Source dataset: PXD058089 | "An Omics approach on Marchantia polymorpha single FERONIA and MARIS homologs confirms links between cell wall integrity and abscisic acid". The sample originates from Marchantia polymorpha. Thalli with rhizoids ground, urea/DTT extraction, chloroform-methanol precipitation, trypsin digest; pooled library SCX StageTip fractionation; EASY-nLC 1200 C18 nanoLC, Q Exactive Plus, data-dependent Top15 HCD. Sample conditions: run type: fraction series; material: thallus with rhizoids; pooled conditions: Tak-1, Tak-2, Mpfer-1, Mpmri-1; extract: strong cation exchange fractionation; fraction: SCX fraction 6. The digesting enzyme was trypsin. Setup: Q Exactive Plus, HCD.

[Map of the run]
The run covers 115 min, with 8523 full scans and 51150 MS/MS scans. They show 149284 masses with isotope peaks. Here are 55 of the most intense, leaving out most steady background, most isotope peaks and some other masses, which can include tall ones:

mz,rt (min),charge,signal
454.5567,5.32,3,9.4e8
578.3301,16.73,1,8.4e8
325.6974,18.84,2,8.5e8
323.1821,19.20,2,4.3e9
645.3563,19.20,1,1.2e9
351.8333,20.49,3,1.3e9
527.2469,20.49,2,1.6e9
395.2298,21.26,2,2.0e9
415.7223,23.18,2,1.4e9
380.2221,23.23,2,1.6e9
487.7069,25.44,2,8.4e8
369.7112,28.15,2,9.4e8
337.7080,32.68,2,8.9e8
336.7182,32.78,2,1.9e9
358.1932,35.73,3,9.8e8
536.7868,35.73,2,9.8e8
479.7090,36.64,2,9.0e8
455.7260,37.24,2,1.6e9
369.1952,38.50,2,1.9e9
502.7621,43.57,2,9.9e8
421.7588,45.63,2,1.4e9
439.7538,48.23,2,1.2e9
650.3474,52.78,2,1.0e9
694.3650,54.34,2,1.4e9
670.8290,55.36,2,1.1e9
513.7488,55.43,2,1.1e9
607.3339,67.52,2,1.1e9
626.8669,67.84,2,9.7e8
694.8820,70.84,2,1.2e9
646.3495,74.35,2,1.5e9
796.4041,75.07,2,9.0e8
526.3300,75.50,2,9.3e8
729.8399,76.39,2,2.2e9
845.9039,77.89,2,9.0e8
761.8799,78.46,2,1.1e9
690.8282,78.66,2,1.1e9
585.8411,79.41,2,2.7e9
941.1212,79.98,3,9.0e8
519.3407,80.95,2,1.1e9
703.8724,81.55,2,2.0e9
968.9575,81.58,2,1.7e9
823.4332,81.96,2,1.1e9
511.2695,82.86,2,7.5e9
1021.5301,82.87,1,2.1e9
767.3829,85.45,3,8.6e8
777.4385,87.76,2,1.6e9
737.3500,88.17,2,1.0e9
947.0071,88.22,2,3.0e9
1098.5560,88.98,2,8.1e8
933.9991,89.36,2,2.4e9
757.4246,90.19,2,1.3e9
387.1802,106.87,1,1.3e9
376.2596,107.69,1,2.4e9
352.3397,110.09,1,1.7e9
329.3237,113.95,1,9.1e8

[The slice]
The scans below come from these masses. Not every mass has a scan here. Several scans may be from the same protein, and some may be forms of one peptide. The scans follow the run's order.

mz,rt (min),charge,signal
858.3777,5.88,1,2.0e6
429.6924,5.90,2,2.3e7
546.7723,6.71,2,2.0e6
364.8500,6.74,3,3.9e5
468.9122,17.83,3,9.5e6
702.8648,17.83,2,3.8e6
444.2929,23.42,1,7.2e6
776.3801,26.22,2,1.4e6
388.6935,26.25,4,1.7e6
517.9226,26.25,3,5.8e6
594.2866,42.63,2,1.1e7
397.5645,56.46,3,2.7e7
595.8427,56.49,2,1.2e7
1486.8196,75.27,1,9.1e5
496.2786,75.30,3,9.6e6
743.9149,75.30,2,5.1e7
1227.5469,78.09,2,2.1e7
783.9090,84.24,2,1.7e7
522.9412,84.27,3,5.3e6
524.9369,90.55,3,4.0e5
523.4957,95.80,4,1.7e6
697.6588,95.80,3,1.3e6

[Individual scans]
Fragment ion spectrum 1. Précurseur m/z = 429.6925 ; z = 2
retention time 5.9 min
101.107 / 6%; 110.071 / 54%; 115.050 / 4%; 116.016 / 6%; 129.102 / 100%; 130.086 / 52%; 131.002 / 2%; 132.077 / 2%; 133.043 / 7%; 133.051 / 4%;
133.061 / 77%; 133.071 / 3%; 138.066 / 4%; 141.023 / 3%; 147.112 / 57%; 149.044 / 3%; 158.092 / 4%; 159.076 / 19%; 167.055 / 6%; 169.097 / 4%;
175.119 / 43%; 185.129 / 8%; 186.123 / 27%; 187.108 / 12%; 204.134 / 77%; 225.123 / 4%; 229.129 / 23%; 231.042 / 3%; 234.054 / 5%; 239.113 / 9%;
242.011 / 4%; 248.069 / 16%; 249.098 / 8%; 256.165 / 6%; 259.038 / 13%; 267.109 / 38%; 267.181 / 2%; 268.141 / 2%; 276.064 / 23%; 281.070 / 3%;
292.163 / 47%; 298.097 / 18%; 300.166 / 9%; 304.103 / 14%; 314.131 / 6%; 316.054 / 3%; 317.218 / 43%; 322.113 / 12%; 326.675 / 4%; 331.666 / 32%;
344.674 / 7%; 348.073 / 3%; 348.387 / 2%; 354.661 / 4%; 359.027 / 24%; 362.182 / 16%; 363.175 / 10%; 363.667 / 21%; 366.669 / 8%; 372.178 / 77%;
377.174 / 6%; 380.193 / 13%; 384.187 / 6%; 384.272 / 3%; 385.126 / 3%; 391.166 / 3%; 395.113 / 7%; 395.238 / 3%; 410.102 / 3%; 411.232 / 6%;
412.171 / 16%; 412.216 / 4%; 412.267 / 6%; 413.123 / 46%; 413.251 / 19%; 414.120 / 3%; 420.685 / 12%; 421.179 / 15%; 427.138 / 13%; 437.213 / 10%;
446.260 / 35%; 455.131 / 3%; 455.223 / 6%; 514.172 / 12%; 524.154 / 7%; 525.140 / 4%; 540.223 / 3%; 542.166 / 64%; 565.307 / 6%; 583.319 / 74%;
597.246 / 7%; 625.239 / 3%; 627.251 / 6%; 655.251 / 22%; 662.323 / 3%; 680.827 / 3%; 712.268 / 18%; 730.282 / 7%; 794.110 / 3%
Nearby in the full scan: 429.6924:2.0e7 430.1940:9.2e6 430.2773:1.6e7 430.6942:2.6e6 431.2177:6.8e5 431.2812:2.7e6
Leading candidate: DC(cam)HELGK
How sure: 0.99
Fragment annotation:
129.10: y1-H2O
372.18: y6²⁺
204.13: y2
583.32: y5
542.17: b4
147.11: y1
110.07: H immonium
130.09: y1-NH3
292.16: y5²⁺
413.12: b3
317.22: y3
267.11: int. HE
446.26: y4
186.12: y2-H2O
276.06: b2
655.25: b5
363.67: y6-NH3²⁺
298.10: int. C(cam)H
712.27: b6
362.18: int. HEL-H2O
248.07: a2
421.18: prec-NH3²⁺
427.14: int. C(cam)HE
380.19: int. HEL
514.17: a4
420.69: prec-H2O²⁺
187.11: y2-NH3
363.18: y6-H2O²⁺
437.21: int. HELG
239.11: int. HE-CO
249.10: int. HE-H2O
524.15: b4-H2O
133.04: C(cam) immonium
395.11: b3-H2O
565.31: y5-H2O
101.11: K immonium
627.25: a5
540.22: int. C(cam)HEL
385.13: a3

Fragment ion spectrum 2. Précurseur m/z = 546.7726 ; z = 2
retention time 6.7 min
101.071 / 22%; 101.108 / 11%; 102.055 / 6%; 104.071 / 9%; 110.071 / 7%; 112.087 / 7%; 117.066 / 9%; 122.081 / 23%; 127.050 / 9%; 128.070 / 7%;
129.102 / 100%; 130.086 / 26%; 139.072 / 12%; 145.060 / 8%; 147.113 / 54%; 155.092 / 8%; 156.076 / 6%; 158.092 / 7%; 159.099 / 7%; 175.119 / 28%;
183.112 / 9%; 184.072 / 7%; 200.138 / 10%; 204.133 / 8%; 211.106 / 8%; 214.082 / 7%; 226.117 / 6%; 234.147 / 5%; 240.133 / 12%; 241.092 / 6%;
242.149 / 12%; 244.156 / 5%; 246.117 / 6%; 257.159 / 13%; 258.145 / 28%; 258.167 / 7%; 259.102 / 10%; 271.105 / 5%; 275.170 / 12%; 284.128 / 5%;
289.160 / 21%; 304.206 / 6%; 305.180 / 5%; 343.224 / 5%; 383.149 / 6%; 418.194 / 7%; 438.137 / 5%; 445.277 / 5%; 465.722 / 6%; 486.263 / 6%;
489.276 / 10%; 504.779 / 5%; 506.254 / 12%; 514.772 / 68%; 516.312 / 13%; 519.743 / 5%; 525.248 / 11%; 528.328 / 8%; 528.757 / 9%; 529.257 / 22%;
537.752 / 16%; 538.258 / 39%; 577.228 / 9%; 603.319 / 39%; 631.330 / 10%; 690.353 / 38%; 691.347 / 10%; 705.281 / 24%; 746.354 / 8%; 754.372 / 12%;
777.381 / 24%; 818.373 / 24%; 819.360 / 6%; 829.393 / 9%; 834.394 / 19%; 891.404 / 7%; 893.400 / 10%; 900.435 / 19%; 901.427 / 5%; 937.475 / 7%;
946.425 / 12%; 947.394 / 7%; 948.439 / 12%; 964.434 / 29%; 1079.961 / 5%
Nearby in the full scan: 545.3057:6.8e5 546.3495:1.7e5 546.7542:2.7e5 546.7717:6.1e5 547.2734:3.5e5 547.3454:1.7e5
Leading candidate: KAM(ox)DDAGLQK
How sure: 0.99
Fragment annotation:
129.10: y1-H2O
514.77: prec-CH4SO²⁺
147.11: y1
538.26: prec-NH3²⁺
964.43: y9
258.15: y2-NH3
130.09: y1-NH3
818.37: b8
705.28: b7
101.07: Q immonium
900.44: y9-CH4SO
516.31: y5
257.16: y2-H2O
275.17: y2
242.15: int. AGL
946.43: b9
754.37: b8-CH4SO
101.11: a1
631.33: y6
200.14: b2
893.40: y8
183.11: b2-NH3
577.23: b5
746.35: y7
445.28: y4

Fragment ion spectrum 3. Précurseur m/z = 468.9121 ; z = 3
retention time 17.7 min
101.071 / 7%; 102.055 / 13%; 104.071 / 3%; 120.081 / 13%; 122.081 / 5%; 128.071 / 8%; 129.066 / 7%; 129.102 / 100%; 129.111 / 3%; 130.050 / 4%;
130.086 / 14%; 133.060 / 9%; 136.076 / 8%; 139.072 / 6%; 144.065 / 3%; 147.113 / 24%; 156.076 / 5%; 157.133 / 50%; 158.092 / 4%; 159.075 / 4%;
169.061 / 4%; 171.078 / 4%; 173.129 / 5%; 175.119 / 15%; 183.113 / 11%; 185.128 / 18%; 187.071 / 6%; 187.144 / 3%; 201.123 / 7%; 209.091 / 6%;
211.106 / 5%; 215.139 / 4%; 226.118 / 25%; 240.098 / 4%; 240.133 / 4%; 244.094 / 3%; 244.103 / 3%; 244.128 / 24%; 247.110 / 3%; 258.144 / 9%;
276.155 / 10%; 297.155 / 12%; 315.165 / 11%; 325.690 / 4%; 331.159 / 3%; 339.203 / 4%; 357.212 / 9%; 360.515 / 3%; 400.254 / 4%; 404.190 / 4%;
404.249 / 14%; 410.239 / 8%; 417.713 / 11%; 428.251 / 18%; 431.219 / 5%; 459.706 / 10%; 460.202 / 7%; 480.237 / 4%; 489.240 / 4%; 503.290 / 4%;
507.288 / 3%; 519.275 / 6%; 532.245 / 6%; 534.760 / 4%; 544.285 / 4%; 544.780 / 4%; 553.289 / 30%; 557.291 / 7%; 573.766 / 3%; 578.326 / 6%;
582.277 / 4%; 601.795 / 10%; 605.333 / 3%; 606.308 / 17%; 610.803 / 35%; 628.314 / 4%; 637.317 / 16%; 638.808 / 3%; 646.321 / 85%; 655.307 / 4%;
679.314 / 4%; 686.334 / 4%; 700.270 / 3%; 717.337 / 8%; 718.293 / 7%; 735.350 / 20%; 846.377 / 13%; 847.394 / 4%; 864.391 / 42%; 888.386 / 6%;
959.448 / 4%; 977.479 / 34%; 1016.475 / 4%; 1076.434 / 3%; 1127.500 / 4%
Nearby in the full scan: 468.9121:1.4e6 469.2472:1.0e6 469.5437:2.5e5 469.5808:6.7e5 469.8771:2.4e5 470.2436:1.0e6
Leading candidate: LADKIEESDKEK
How sure: 0.99
Fragment annotation:
129.10: y1-H2O
646.32: y11²⁺
157.13: a2
864.39: y7
610.80: y10²⁺
977.48: y8
553.29: y9²⁺
147.11: y1
244.13: int. DK
735.35: y6
428.25: b4
185.13: b2
606.31: y5
637.32: y11-H2O²⁺
130.09: y1-NH3
404.25: y3
102.06: E immonium
846.38: y7-H2O
315.17: int. ADK
601.80: y10-H2O²⁺
276.16: y2
258.14: y2-H2O
357.21: int. DKI
410.24: b4-H2O
717.34: y6-H2O
460.20: int. ESDK
519.28: y4
187.07: int. AD
431.22: y11³⁺
544.29: y9-H2O²⁺
159.08: int. AD-CO
480.24: y8-H2O²⁺
400.25: a4
489.24: y8²⁺
544.78: y9-NH3²⁺
331.16: int. SDK

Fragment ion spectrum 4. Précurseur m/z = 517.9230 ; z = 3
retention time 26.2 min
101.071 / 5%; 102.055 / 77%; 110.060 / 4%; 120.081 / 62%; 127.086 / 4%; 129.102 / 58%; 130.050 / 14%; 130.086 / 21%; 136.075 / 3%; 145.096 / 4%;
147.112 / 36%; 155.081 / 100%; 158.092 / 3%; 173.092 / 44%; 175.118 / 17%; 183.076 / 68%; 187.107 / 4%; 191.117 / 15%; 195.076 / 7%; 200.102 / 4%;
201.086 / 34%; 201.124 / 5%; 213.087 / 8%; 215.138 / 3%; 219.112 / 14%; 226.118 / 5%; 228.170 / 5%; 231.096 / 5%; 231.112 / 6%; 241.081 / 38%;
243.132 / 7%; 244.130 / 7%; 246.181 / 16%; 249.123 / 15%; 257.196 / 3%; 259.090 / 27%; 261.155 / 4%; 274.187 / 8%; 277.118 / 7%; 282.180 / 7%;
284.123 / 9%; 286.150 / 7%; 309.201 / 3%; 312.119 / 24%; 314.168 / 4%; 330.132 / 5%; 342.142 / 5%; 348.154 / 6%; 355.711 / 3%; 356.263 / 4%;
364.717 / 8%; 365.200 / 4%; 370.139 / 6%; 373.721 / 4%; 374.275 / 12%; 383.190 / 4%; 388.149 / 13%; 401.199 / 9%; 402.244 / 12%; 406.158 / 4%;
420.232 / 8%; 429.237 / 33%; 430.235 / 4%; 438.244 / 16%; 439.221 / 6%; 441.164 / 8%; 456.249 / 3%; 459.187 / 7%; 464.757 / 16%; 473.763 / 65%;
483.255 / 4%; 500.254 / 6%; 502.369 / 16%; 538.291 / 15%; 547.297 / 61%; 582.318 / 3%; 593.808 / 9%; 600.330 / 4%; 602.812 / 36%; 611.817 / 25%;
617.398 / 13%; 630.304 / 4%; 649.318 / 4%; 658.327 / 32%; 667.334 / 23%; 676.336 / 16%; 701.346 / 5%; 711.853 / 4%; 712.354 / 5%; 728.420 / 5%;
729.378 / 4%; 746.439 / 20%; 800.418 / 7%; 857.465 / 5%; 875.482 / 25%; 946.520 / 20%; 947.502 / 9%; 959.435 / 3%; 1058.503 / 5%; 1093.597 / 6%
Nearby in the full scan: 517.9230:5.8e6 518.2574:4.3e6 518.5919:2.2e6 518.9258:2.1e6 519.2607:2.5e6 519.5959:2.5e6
Leading candidate: EAEEFAEEDKKVK
How sure: 0.99
Fragment annotation:
102.06: a1
183.08: b2-H2O
473.76: y8²⁺
120.08: F immonium
547.30: y9²⁺
129.10: y1-H2O
173.09: a2
241.08: int. EE-H2O
147.11: y1
602.81: y10-H2O²⁺
201.09: b2
429.24: y7-H2O²⁺
259.09: int. EE
875.48: y7
611.82: y10²⁺
312.12: b3-H2O
667.33: y11-H2O²⁺
130.09: y1-NH3
746.44: y6
946.52: y8
438.24: y7²⁺
246.18: y2
676.34: y11²⁺
464.76: y8-H2O²⁺
502.37: y4
538.29: y9-H2O²⁺
249.12: int. EF-CO
191.12: int. FA-CO
219.11: int. FA
388.15: int. EEF-H2O
617.40: y5
374.28: y3
441.16: b4-H2O
364.72: y6-H2O²⁺
277.12: int. EF
244.13: int. DK
348.15: int. EFA
1093.60: y9
231.10: int. EE-CO
857.47: y7-H2O
228.17: y2-H2O
330.13: b3
712.35: y12²⁺ 13C
356.26: y3-H2O
373.72: y6²⁺
711.85: y12²⁺
406.16: int. EEF
257.20: int. KK
309.20: y5²⁺

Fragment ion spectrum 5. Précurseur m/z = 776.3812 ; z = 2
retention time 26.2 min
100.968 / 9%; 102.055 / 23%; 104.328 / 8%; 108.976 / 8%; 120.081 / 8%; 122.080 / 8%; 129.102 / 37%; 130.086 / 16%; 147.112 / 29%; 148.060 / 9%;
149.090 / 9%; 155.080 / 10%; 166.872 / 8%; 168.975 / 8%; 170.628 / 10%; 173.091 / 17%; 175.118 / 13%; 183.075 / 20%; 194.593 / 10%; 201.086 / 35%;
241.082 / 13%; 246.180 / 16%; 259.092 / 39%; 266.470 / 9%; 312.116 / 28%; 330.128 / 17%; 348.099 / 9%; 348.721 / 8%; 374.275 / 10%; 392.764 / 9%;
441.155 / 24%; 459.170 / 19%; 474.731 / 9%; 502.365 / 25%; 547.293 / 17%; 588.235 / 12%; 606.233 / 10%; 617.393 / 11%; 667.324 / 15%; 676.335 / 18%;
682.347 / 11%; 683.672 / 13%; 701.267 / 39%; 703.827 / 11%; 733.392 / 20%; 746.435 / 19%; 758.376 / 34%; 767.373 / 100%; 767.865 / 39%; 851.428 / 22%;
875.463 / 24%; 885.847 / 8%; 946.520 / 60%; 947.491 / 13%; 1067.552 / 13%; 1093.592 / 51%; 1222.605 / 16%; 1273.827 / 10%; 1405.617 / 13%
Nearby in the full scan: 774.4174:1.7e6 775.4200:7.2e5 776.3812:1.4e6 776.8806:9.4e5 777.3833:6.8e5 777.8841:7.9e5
Same neutral mass as scan 4, at another charge and at about the same time. The peaks in common include scan 4's y3, y4, y5, y6, y8, y9, y9²⁺ and y11²⁺.
Leading candidate: EAEEFAEEDKKVK
How sure: 0.99
Fragment annotation:
767.37: prec-H2O²⁺
946.52: y8
1093.59: y9
259.09: int. EE
767.87: prec-NH3²⁺
129.10: y1-H2O
201.09: b2
147.11: y1
312.12: b3-H2O
502.37: y4
441.16: b4-H2O
102.06: a1
183.08: b2-H2O
746.44: y6
459.17: b4
676.34: y11²⁺
330.13: b3
173.09: a2
547.29: y9²⁺
130.09: y1-NH3
246.18: y2
667.32: y11-H2O²⁺
241.08: int. EE-H2O
617.39: y5
374.28: y3
606.23: b5
120.08: F immonium

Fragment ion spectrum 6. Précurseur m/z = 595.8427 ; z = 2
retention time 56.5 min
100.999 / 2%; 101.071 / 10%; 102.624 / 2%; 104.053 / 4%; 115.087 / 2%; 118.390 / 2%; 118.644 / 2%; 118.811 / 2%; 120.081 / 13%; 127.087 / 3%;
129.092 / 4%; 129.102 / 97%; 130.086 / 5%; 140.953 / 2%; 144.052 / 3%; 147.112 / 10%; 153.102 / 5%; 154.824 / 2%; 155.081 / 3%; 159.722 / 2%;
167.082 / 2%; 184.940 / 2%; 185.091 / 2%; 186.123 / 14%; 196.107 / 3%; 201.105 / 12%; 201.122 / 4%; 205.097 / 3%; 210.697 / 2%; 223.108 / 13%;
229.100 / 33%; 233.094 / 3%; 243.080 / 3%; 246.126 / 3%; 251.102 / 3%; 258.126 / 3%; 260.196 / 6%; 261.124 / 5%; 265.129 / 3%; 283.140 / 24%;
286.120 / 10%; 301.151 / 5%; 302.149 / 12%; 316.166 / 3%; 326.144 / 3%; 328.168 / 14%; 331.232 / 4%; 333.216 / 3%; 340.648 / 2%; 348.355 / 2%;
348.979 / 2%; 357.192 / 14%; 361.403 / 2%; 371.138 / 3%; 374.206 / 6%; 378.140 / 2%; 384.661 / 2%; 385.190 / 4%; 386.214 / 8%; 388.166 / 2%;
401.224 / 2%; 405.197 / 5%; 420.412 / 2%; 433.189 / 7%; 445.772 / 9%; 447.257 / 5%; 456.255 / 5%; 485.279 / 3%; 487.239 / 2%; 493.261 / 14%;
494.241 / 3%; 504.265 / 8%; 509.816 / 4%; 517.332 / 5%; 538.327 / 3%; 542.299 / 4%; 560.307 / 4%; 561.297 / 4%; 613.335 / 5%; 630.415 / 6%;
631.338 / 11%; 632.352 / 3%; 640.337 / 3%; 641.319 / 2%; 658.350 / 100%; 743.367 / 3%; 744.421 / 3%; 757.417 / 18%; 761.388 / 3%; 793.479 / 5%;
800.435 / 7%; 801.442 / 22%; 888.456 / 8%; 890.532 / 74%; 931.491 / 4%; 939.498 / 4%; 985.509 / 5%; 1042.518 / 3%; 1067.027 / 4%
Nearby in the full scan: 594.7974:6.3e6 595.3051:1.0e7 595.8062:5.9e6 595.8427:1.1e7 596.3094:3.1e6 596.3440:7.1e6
Leading candidate: DGKPYISVAIK
How sure: 0.99
Fragment annotation:
129.10: y1-H2O
890.53: y8
283.14: b3-H2O
147.11: y1
445.77: y8²⁺
630.42: y6
260.20: y2
374.21: int. PYI
130.09: y1-NH3
517.33: y5
793.48: y7
301.15: b3
509.82: y9²⁺
560.31: int. PYISV
331.23: y3
931.49: b9
761.39: b7
538.33: y10²⁺
743.37: b7-H2O

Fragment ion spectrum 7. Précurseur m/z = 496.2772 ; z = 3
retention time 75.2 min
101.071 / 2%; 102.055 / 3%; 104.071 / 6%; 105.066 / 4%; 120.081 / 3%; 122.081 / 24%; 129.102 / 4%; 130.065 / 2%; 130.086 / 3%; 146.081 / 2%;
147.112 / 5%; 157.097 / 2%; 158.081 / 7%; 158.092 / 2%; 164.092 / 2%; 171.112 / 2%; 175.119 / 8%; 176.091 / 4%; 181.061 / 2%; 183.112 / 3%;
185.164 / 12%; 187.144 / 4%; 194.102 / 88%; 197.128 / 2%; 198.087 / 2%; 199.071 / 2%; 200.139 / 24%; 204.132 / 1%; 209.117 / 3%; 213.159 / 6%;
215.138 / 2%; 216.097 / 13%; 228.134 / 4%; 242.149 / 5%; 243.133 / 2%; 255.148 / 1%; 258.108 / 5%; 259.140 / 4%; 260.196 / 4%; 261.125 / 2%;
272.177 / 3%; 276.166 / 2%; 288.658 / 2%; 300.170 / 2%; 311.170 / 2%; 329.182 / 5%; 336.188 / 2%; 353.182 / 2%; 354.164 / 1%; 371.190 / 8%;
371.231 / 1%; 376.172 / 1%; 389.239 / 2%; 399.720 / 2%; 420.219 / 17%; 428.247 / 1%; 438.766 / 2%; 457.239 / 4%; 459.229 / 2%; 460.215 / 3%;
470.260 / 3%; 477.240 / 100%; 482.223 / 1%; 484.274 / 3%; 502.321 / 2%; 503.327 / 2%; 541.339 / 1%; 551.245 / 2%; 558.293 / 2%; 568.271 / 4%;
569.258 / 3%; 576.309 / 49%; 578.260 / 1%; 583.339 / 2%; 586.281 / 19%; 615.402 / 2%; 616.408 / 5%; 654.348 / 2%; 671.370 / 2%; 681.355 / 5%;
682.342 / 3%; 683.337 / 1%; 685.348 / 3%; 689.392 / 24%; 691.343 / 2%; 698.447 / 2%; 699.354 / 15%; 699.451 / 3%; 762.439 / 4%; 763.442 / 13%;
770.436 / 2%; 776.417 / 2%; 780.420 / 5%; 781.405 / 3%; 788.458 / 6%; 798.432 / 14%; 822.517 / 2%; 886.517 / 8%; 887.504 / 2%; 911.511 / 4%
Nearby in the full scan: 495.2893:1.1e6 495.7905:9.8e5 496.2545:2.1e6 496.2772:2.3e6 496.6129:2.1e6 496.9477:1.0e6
Leading candidate: SQIQEIVLVGGSTR
How sure: 0.99
Fragment annotation:
477.24: y5
576.31: y6
689.39: y7
586.28: b5
420.22: y4
798.43: b7
216.10: b2
185.16: int. IV-CO
371.19: int. IQE
175.12: y1
213.16: int. IV
788.46: y8
681.36: b6-H2O
258.11: int. QE
780.42: b7-H2O
329.18: b3
242.15: int. QI
129.10: int. VG-CO
568.27: b5-H2O
259.14: y2-NH3
457.24: b4
911.51: b8
569.26: b5-NH3
781.41: b7-NH3
470.26: int. QEIV
484.27: int. IQEI
460.22: y5-NH3
682.34: b6-NH3
102.06: E immonium
101.07: Q immonium
215.14: int. EI-CO
770.44: a7
558.29: y6-H2O
288.66: y6²⁺
157.10: int. VG
158.09: y1-NH3
459.23: y5-H2O
311.17: b3-H2O
198.09: b2-H2O
276.17: y2
353.18: int. IQE-H2O
199.07: b2-NH3
243.13: int. EI
Likely co-fragmented peptide: NIM(ox)LIELK/2 at m/z 495.29, with y1 147.11, b2 228.13, y2 260.20, y3 389.24, y4 502.32, y5 615.40, y6 762.44

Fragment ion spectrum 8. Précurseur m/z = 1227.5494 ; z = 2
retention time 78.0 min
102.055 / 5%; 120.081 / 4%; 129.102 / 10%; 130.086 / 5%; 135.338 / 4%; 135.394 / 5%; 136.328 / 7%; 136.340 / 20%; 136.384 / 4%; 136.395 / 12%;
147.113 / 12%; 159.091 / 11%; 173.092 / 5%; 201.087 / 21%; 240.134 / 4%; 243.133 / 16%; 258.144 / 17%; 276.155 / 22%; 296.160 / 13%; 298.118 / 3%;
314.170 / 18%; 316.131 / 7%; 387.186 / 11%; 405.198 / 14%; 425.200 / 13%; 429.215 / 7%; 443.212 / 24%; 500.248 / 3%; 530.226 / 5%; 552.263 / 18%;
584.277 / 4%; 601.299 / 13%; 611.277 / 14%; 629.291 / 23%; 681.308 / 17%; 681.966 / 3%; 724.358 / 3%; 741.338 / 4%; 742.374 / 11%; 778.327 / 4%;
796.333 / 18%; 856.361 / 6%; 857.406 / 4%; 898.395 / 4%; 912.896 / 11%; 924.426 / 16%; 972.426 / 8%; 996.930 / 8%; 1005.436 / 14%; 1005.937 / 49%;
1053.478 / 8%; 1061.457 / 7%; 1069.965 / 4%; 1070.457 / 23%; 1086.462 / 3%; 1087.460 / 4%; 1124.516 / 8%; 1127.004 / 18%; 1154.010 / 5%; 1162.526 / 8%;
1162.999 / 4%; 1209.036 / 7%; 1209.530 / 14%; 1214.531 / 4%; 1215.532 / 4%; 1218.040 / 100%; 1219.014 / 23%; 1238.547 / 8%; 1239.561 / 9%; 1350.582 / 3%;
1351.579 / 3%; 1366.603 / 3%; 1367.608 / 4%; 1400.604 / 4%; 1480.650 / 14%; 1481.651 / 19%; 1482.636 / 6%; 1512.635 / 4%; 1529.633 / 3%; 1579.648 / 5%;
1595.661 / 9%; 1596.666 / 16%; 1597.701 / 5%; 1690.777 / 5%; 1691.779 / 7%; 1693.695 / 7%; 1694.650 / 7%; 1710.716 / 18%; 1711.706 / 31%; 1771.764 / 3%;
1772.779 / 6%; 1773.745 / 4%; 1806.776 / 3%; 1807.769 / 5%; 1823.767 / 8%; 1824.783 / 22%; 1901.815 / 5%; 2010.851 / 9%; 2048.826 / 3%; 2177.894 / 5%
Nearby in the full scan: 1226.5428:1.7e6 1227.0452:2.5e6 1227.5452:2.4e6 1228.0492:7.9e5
Leading candidate: EALEWLDDN(deam)QNAEKDEFEEK via the M+1 peak
How sure: 0.50
Alternative assignments: EALEWLDDNQ(deam)NAEKDEFEEK via the M+1 peak (prob. 0.30); EALEWLDDNQN(deam)AEKDEFEEK via the M+1 peak (prob. 0.05)
Fragment annotation (first sequence):
1218.04: prec-H2O²⁺
1005.94: y16²⁺
1711.71: y14
443.21: b4
1070.46: y17²⁺
629.29: b5
276.16: y2
1824.78: y15
201.09: b2
1481.65: y12
314.17: b3
796.33: y6
1127.00: y18²⁺
552.26: y4
258.14: y2-H2O
681.31: y5
243.13: int. LE
924.43: y7
1596.67: y13
611.28: b5-H2O
405.20: y3
296.16: b3-H2O
425.20: b4-H2O
601.30: a5
147.11: y1
912.90: y15²⁺
742.37: b6
387.19: y3-H2O
159.09: W immonium
129.10: y1-H2O
1239.56: y10 13C
2010.85: y16
1238.55: y10
972.43: b8
1053.48: y8
1124.52: y9
996.93: y16-H2O²⁺
1162.53: y19²⁺
429.22: int. LEW
1694.65: y14-NH3
316.13: int. EW
1693.70: y14-H2O
1061.46: y17-H2O²⁺
856.36: y14²⁺
1772.78: b15
102.06: a1
530.23: int. WLDD
1901.82: b16
173.09: a2
1579.65: y13-NH3
1154.01: y19-NH3²⁺
130.09: y1-NH3
1807.77: y15-NH3
2177.89: b18
1215.53: b10
857.41: b7
1367.61: y11 13C
1087.46: b9
1400.60: b12
1512.64: b13-NH3
120.08: F immonium
778.33: y6-H2O
1806.78: y15-H2O
298.12: int. EW-H2O
724.36: b6-H2O
500.25: int. ALEW
1529.63: b13
1366.60: y11

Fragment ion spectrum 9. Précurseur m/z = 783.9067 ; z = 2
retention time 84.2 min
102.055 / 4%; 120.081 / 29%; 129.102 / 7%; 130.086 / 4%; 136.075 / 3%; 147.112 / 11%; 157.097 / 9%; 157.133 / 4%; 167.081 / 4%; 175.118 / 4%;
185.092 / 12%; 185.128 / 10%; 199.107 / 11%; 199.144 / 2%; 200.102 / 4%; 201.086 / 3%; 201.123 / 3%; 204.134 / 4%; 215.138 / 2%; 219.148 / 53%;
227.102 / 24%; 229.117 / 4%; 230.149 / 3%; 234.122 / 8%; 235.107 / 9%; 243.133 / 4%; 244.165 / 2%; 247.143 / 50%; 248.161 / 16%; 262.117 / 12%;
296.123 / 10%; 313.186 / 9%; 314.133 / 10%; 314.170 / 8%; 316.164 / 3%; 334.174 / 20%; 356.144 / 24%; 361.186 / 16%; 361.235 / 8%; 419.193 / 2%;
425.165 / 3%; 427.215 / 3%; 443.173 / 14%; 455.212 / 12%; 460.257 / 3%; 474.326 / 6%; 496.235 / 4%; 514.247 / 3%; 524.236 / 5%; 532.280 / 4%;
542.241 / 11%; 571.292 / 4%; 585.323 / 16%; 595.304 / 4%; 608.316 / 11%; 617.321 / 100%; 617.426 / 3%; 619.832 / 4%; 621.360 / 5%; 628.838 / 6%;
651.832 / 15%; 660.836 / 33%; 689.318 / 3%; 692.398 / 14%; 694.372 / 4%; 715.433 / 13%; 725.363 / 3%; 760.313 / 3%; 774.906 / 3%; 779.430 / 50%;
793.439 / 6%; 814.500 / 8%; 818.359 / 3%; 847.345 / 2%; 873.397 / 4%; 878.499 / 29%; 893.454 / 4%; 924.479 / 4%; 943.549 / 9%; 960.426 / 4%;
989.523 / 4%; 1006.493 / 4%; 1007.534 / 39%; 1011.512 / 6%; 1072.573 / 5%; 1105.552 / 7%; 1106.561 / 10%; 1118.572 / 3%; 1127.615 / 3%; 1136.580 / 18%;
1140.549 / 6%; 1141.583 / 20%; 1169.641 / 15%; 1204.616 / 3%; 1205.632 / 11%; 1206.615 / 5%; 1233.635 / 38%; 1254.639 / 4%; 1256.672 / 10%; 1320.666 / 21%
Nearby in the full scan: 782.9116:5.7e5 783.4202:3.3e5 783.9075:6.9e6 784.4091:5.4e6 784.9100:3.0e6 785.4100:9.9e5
Leading candidate: VFSPEEVSAM(ox)ILTK
How sure: 0.99
Fragment annotation:
617.32: y11²⁺
219.15: a2
779.43: y7
247.14: b2
1007.53: y9
1233.64: y11
660.84: y12²⁺
878.50: y8
120.08: F immonium
356.14: int. PEE
227.10: int. PE
1320.67: y12
334.17: b3
1136.58: y10
585.32: y11-CH4SO²⁺
248.16: y2
651.83: y12-H2O²⁺
1169.64: y11-CH4SO
443.17: int. SPEE
692.40: y6
715.43: y7-CH4SO
455.21: int. PEEV
185.09: int. SP
608.32: y11-H2O²⁺
147.11: y1
542.24: int. PEEVS
199.11: int. PE-CO
296.12: int. SPE-H2O
1256.67: y12-CH4SO
314.13: int. SPE
235.11: int. FS
157.10: int. SP-CO
814.50: y8-CH4SO
129.10: y1-H2O
474.33: y4
628.84: y12-CH4SO²⁺
621.36: y5
167.08: int. SP-H2O
102.06: E immonium
229.12: int. EV
989.52: y9-H2O
130.09: y1-NH3
1118.57: y10-H2O
316.16: b3-H2O
201.12: int. EV-CO
725.36: y13-H2O²⁺
774.91: prec-H2O²⁺
689.32: b6
230.15: y2-H2O
419.19: int. SAM(ox)I
215.14: int. LT

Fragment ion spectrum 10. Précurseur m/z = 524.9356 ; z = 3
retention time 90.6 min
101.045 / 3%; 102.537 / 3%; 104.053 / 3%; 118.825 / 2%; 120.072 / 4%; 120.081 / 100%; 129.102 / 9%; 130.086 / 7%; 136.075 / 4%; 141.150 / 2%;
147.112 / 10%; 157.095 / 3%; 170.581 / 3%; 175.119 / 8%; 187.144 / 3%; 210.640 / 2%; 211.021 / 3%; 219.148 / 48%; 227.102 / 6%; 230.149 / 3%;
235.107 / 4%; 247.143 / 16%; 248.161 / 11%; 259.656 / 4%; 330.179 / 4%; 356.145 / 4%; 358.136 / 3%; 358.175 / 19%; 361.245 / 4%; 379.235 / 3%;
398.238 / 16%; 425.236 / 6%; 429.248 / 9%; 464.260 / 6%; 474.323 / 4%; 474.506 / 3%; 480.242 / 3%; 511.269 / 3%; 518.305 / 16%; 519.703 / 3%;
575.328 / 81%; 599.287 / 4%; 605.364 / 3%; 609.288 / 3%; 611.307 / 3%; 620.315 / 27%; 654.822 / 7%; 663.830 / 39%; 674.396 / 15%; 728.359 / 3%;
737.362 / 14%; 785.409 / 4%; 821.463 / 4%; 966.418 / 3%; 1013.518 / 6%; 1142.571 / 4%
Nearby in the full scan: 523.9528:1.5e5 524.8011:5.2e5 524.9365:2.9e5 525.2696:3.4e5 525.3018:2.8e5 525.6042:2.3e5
Against scan 9, the neutral mass is about 5.99 Da heavier. Shared peaks include scan 9's b2, y1, y2 and y4. Moved by the same mass, divided by the ion's charge: scan 9's y9 to 1013.52, y10 to 1142.57, y11²⁺ to 620.32, y12²⁺ to 663.83.
Leading candidate: VFSPEEVSAMILTK and a sodium ion in place of a proton (+21.982 Da), position not fixed by the fragments
How sure: 0.90
Fragment annotation:
120.08: F immonium
219.15: a2
663.83: y12²⁺
620.32: y11²⁺
247.14: b2
737.36: y13²⁺
248.16: y2
147.11: y1
129.10: y1-H2O
429.25: int. AMIL
130.09: y1-NH3
654.82: y12-H2O²⁺
227.10: int. PE
1013.52: y9
474.32: y4
235.11: int. FS
361.25: y3
1142.57: y10
104.05: M immonium
605.36: y5
728.36: y13-H2O²⁺
230.15: y2-H2O
611.31: y11-H2O²⁺

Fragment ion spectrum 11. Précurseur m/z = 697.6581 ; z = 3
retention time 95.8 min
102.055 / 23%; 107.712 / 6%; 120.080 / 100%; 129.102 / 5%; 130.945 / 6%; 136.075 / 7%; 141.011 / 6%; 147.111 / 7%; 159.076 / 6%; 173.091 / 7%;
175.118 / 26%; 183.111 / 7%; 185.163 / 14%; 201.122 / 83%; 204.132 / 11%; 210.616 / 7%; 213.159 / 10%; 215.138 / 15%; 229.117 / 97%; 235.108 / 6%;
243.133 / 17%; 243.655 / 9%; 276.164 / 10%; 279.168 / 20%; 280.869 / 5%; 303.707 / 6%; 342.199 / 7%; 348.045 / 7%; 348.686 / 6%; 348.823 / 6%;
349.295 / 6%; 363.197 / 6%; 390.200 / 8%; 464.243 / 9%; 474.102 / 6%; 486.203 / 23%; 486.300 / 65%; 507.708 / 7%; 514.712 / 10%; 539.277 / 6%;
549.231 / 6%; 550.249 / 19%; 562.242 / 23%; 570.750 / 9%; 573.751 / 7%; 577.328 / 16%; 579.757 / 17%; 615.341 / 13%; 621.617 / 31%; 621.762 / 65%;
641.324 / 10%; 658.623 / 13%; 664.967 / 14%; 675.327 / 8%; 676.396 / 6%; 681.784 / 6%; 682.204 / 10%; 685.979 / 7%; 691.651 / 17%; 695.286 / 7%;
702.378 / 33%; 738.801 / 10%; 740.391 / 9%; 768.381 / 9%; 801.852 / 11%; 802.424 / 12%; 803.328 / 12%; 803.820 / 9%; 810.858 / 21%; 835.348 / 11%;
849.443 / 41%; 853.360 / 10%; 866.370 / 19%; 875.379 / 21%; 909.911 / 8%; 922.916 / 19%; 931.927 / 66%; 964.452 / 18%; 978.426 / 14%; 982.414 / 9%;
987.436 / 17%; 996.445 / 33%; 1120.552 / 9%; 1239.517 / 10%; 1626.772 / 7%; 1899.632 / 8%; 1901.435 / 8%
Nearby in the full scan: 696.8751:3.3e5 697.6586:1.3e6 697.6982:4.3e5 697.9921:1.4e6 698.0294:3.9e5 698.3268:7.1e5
Leading candidate: VEIESLFDGVDFSEPLTR and a calcium ion in place of two protons (+37.947 Da), position not fixed by the fragments
How sure: 0.90
Fragment annotation:
120.08: F immonium
229.12: b2
201.12: a2
931.93: y16²⁺
486.30: y4
849.44: y7
702.38: y6
996.45: y17²⁺
621.62: y16³⁺
175.12: y1
102.06: E immonium
810.86: y14²⁺
875.38: y15²⁺
922.92: y16-H2O²⁺
866.37: y15-H2O²⁺
964.45: y8
243.13: int. EI
987.44: y17-H2O²⁺
691.65: prec-H2O³⁺
215.14: int. LT
615.34: y5
801.85: y14-H2O²⁺
276.16: y2
1120.55: y10
243.66: y4²⁺
342.20: b3
235.11: int. FS

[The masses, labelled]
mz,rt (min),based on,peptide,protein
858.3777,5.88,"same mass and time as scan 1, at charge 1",DC(cam)HELGK,Uncharacterized protein (A0A176VZV9)
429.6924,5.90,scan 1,DC(cam)HELGK,Uncharacterized protein (A0A176VZV9)
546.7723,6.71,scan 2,KAM(ox)DDAGLQK,Uncharacterized protein (A0A176VZV9)
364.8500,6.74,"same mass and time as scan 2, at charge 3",KAM(ox)DDAGLQK,Uncharacterized protein (A0A176VZV9)
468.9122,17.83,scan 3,LADKIEESDKEK,Uncharacterized protein (A0A176VZV9)
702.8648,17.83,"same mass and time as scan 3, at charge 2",LADKIEESDKEK,Uncharacterized protein (A0A176VZV9)
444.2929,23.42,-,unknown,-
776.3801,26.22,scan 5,EAEEFAEEDKKVK,Uncharacterized protein (A0A176VZV9)
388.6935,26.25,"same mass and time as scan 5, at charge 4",EAEEFAEEDKKVK,Uncharacterized protein (A0A176VZV9)
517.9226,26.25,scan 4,EAEEFAEEDKKVK,Uncharacterized protein (A0A176VZV9)
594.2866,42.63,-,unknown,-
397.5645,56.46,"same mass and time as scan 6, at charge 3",DGKPYISVAIK,Uncharacterized protein (A0A176VZV9)
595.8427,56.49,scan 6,DGKPYISVAIK,Uncharacterized protein (A0A176VZV9)
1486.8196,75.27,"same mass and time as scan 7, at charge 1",SQIQEIVLVGGSTR,Uncharacterized protein (A0A176VZV9)
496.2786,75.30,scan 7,SQIQEIVLVGGSTR,Uncharacterized protein (A0A176VZV9)
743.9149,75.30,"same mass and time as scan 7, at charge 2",SQIQEIVLVGGSTR,Uncharacterized protein (A0A176VZV9)
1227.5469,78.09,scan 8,EALEWLDDN(deam)QNAEKDEFEEK via the M+1 peak (uncertain),Uncharacterized protein (A0A176VZV9)
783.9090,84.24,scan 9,VFSPEEVSAM(ox)ILTK,Uncharacterized protein (A0A176VZV9)
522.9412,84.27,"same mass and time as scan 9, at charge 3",VFSPEEVSAM(ox)ILTK,Uncharacterized protein (A0A176VZV9)
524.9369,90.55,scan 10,"VFSPEEVSAMILTK and a sodium ion in place of a proton (+21.982 Da), position not fixed by the fragments",Uncharacterized protein (A0A176VZV9)
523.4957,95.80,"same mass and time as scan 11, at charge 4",VEIESLFDGVDFSEPLTR with a calcium ion in place of two protons (+37.947 Da); the site is not settled,Uncharacterized protein (A0A176VZV9)
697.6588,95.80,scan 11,VEIESLFDGVDFSEPLTR with a calcium ion in place of two protons (+37.947 Da); the site is not settled,Uncharacterized protein (A0A176VZV9)

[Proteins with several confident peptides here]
- Scans 1, 2, 3, 4, 5, 6, 7, 8, 9, 10 and 11: 9 peptides of Uncharacterized protein (AXG93_4324s1140, A0A176VZV9). These scans cover residues 124-134, 140-153, 308-325, 345-368, 478-484, 547-559, 585-596 and 603-622 of its 659 residues.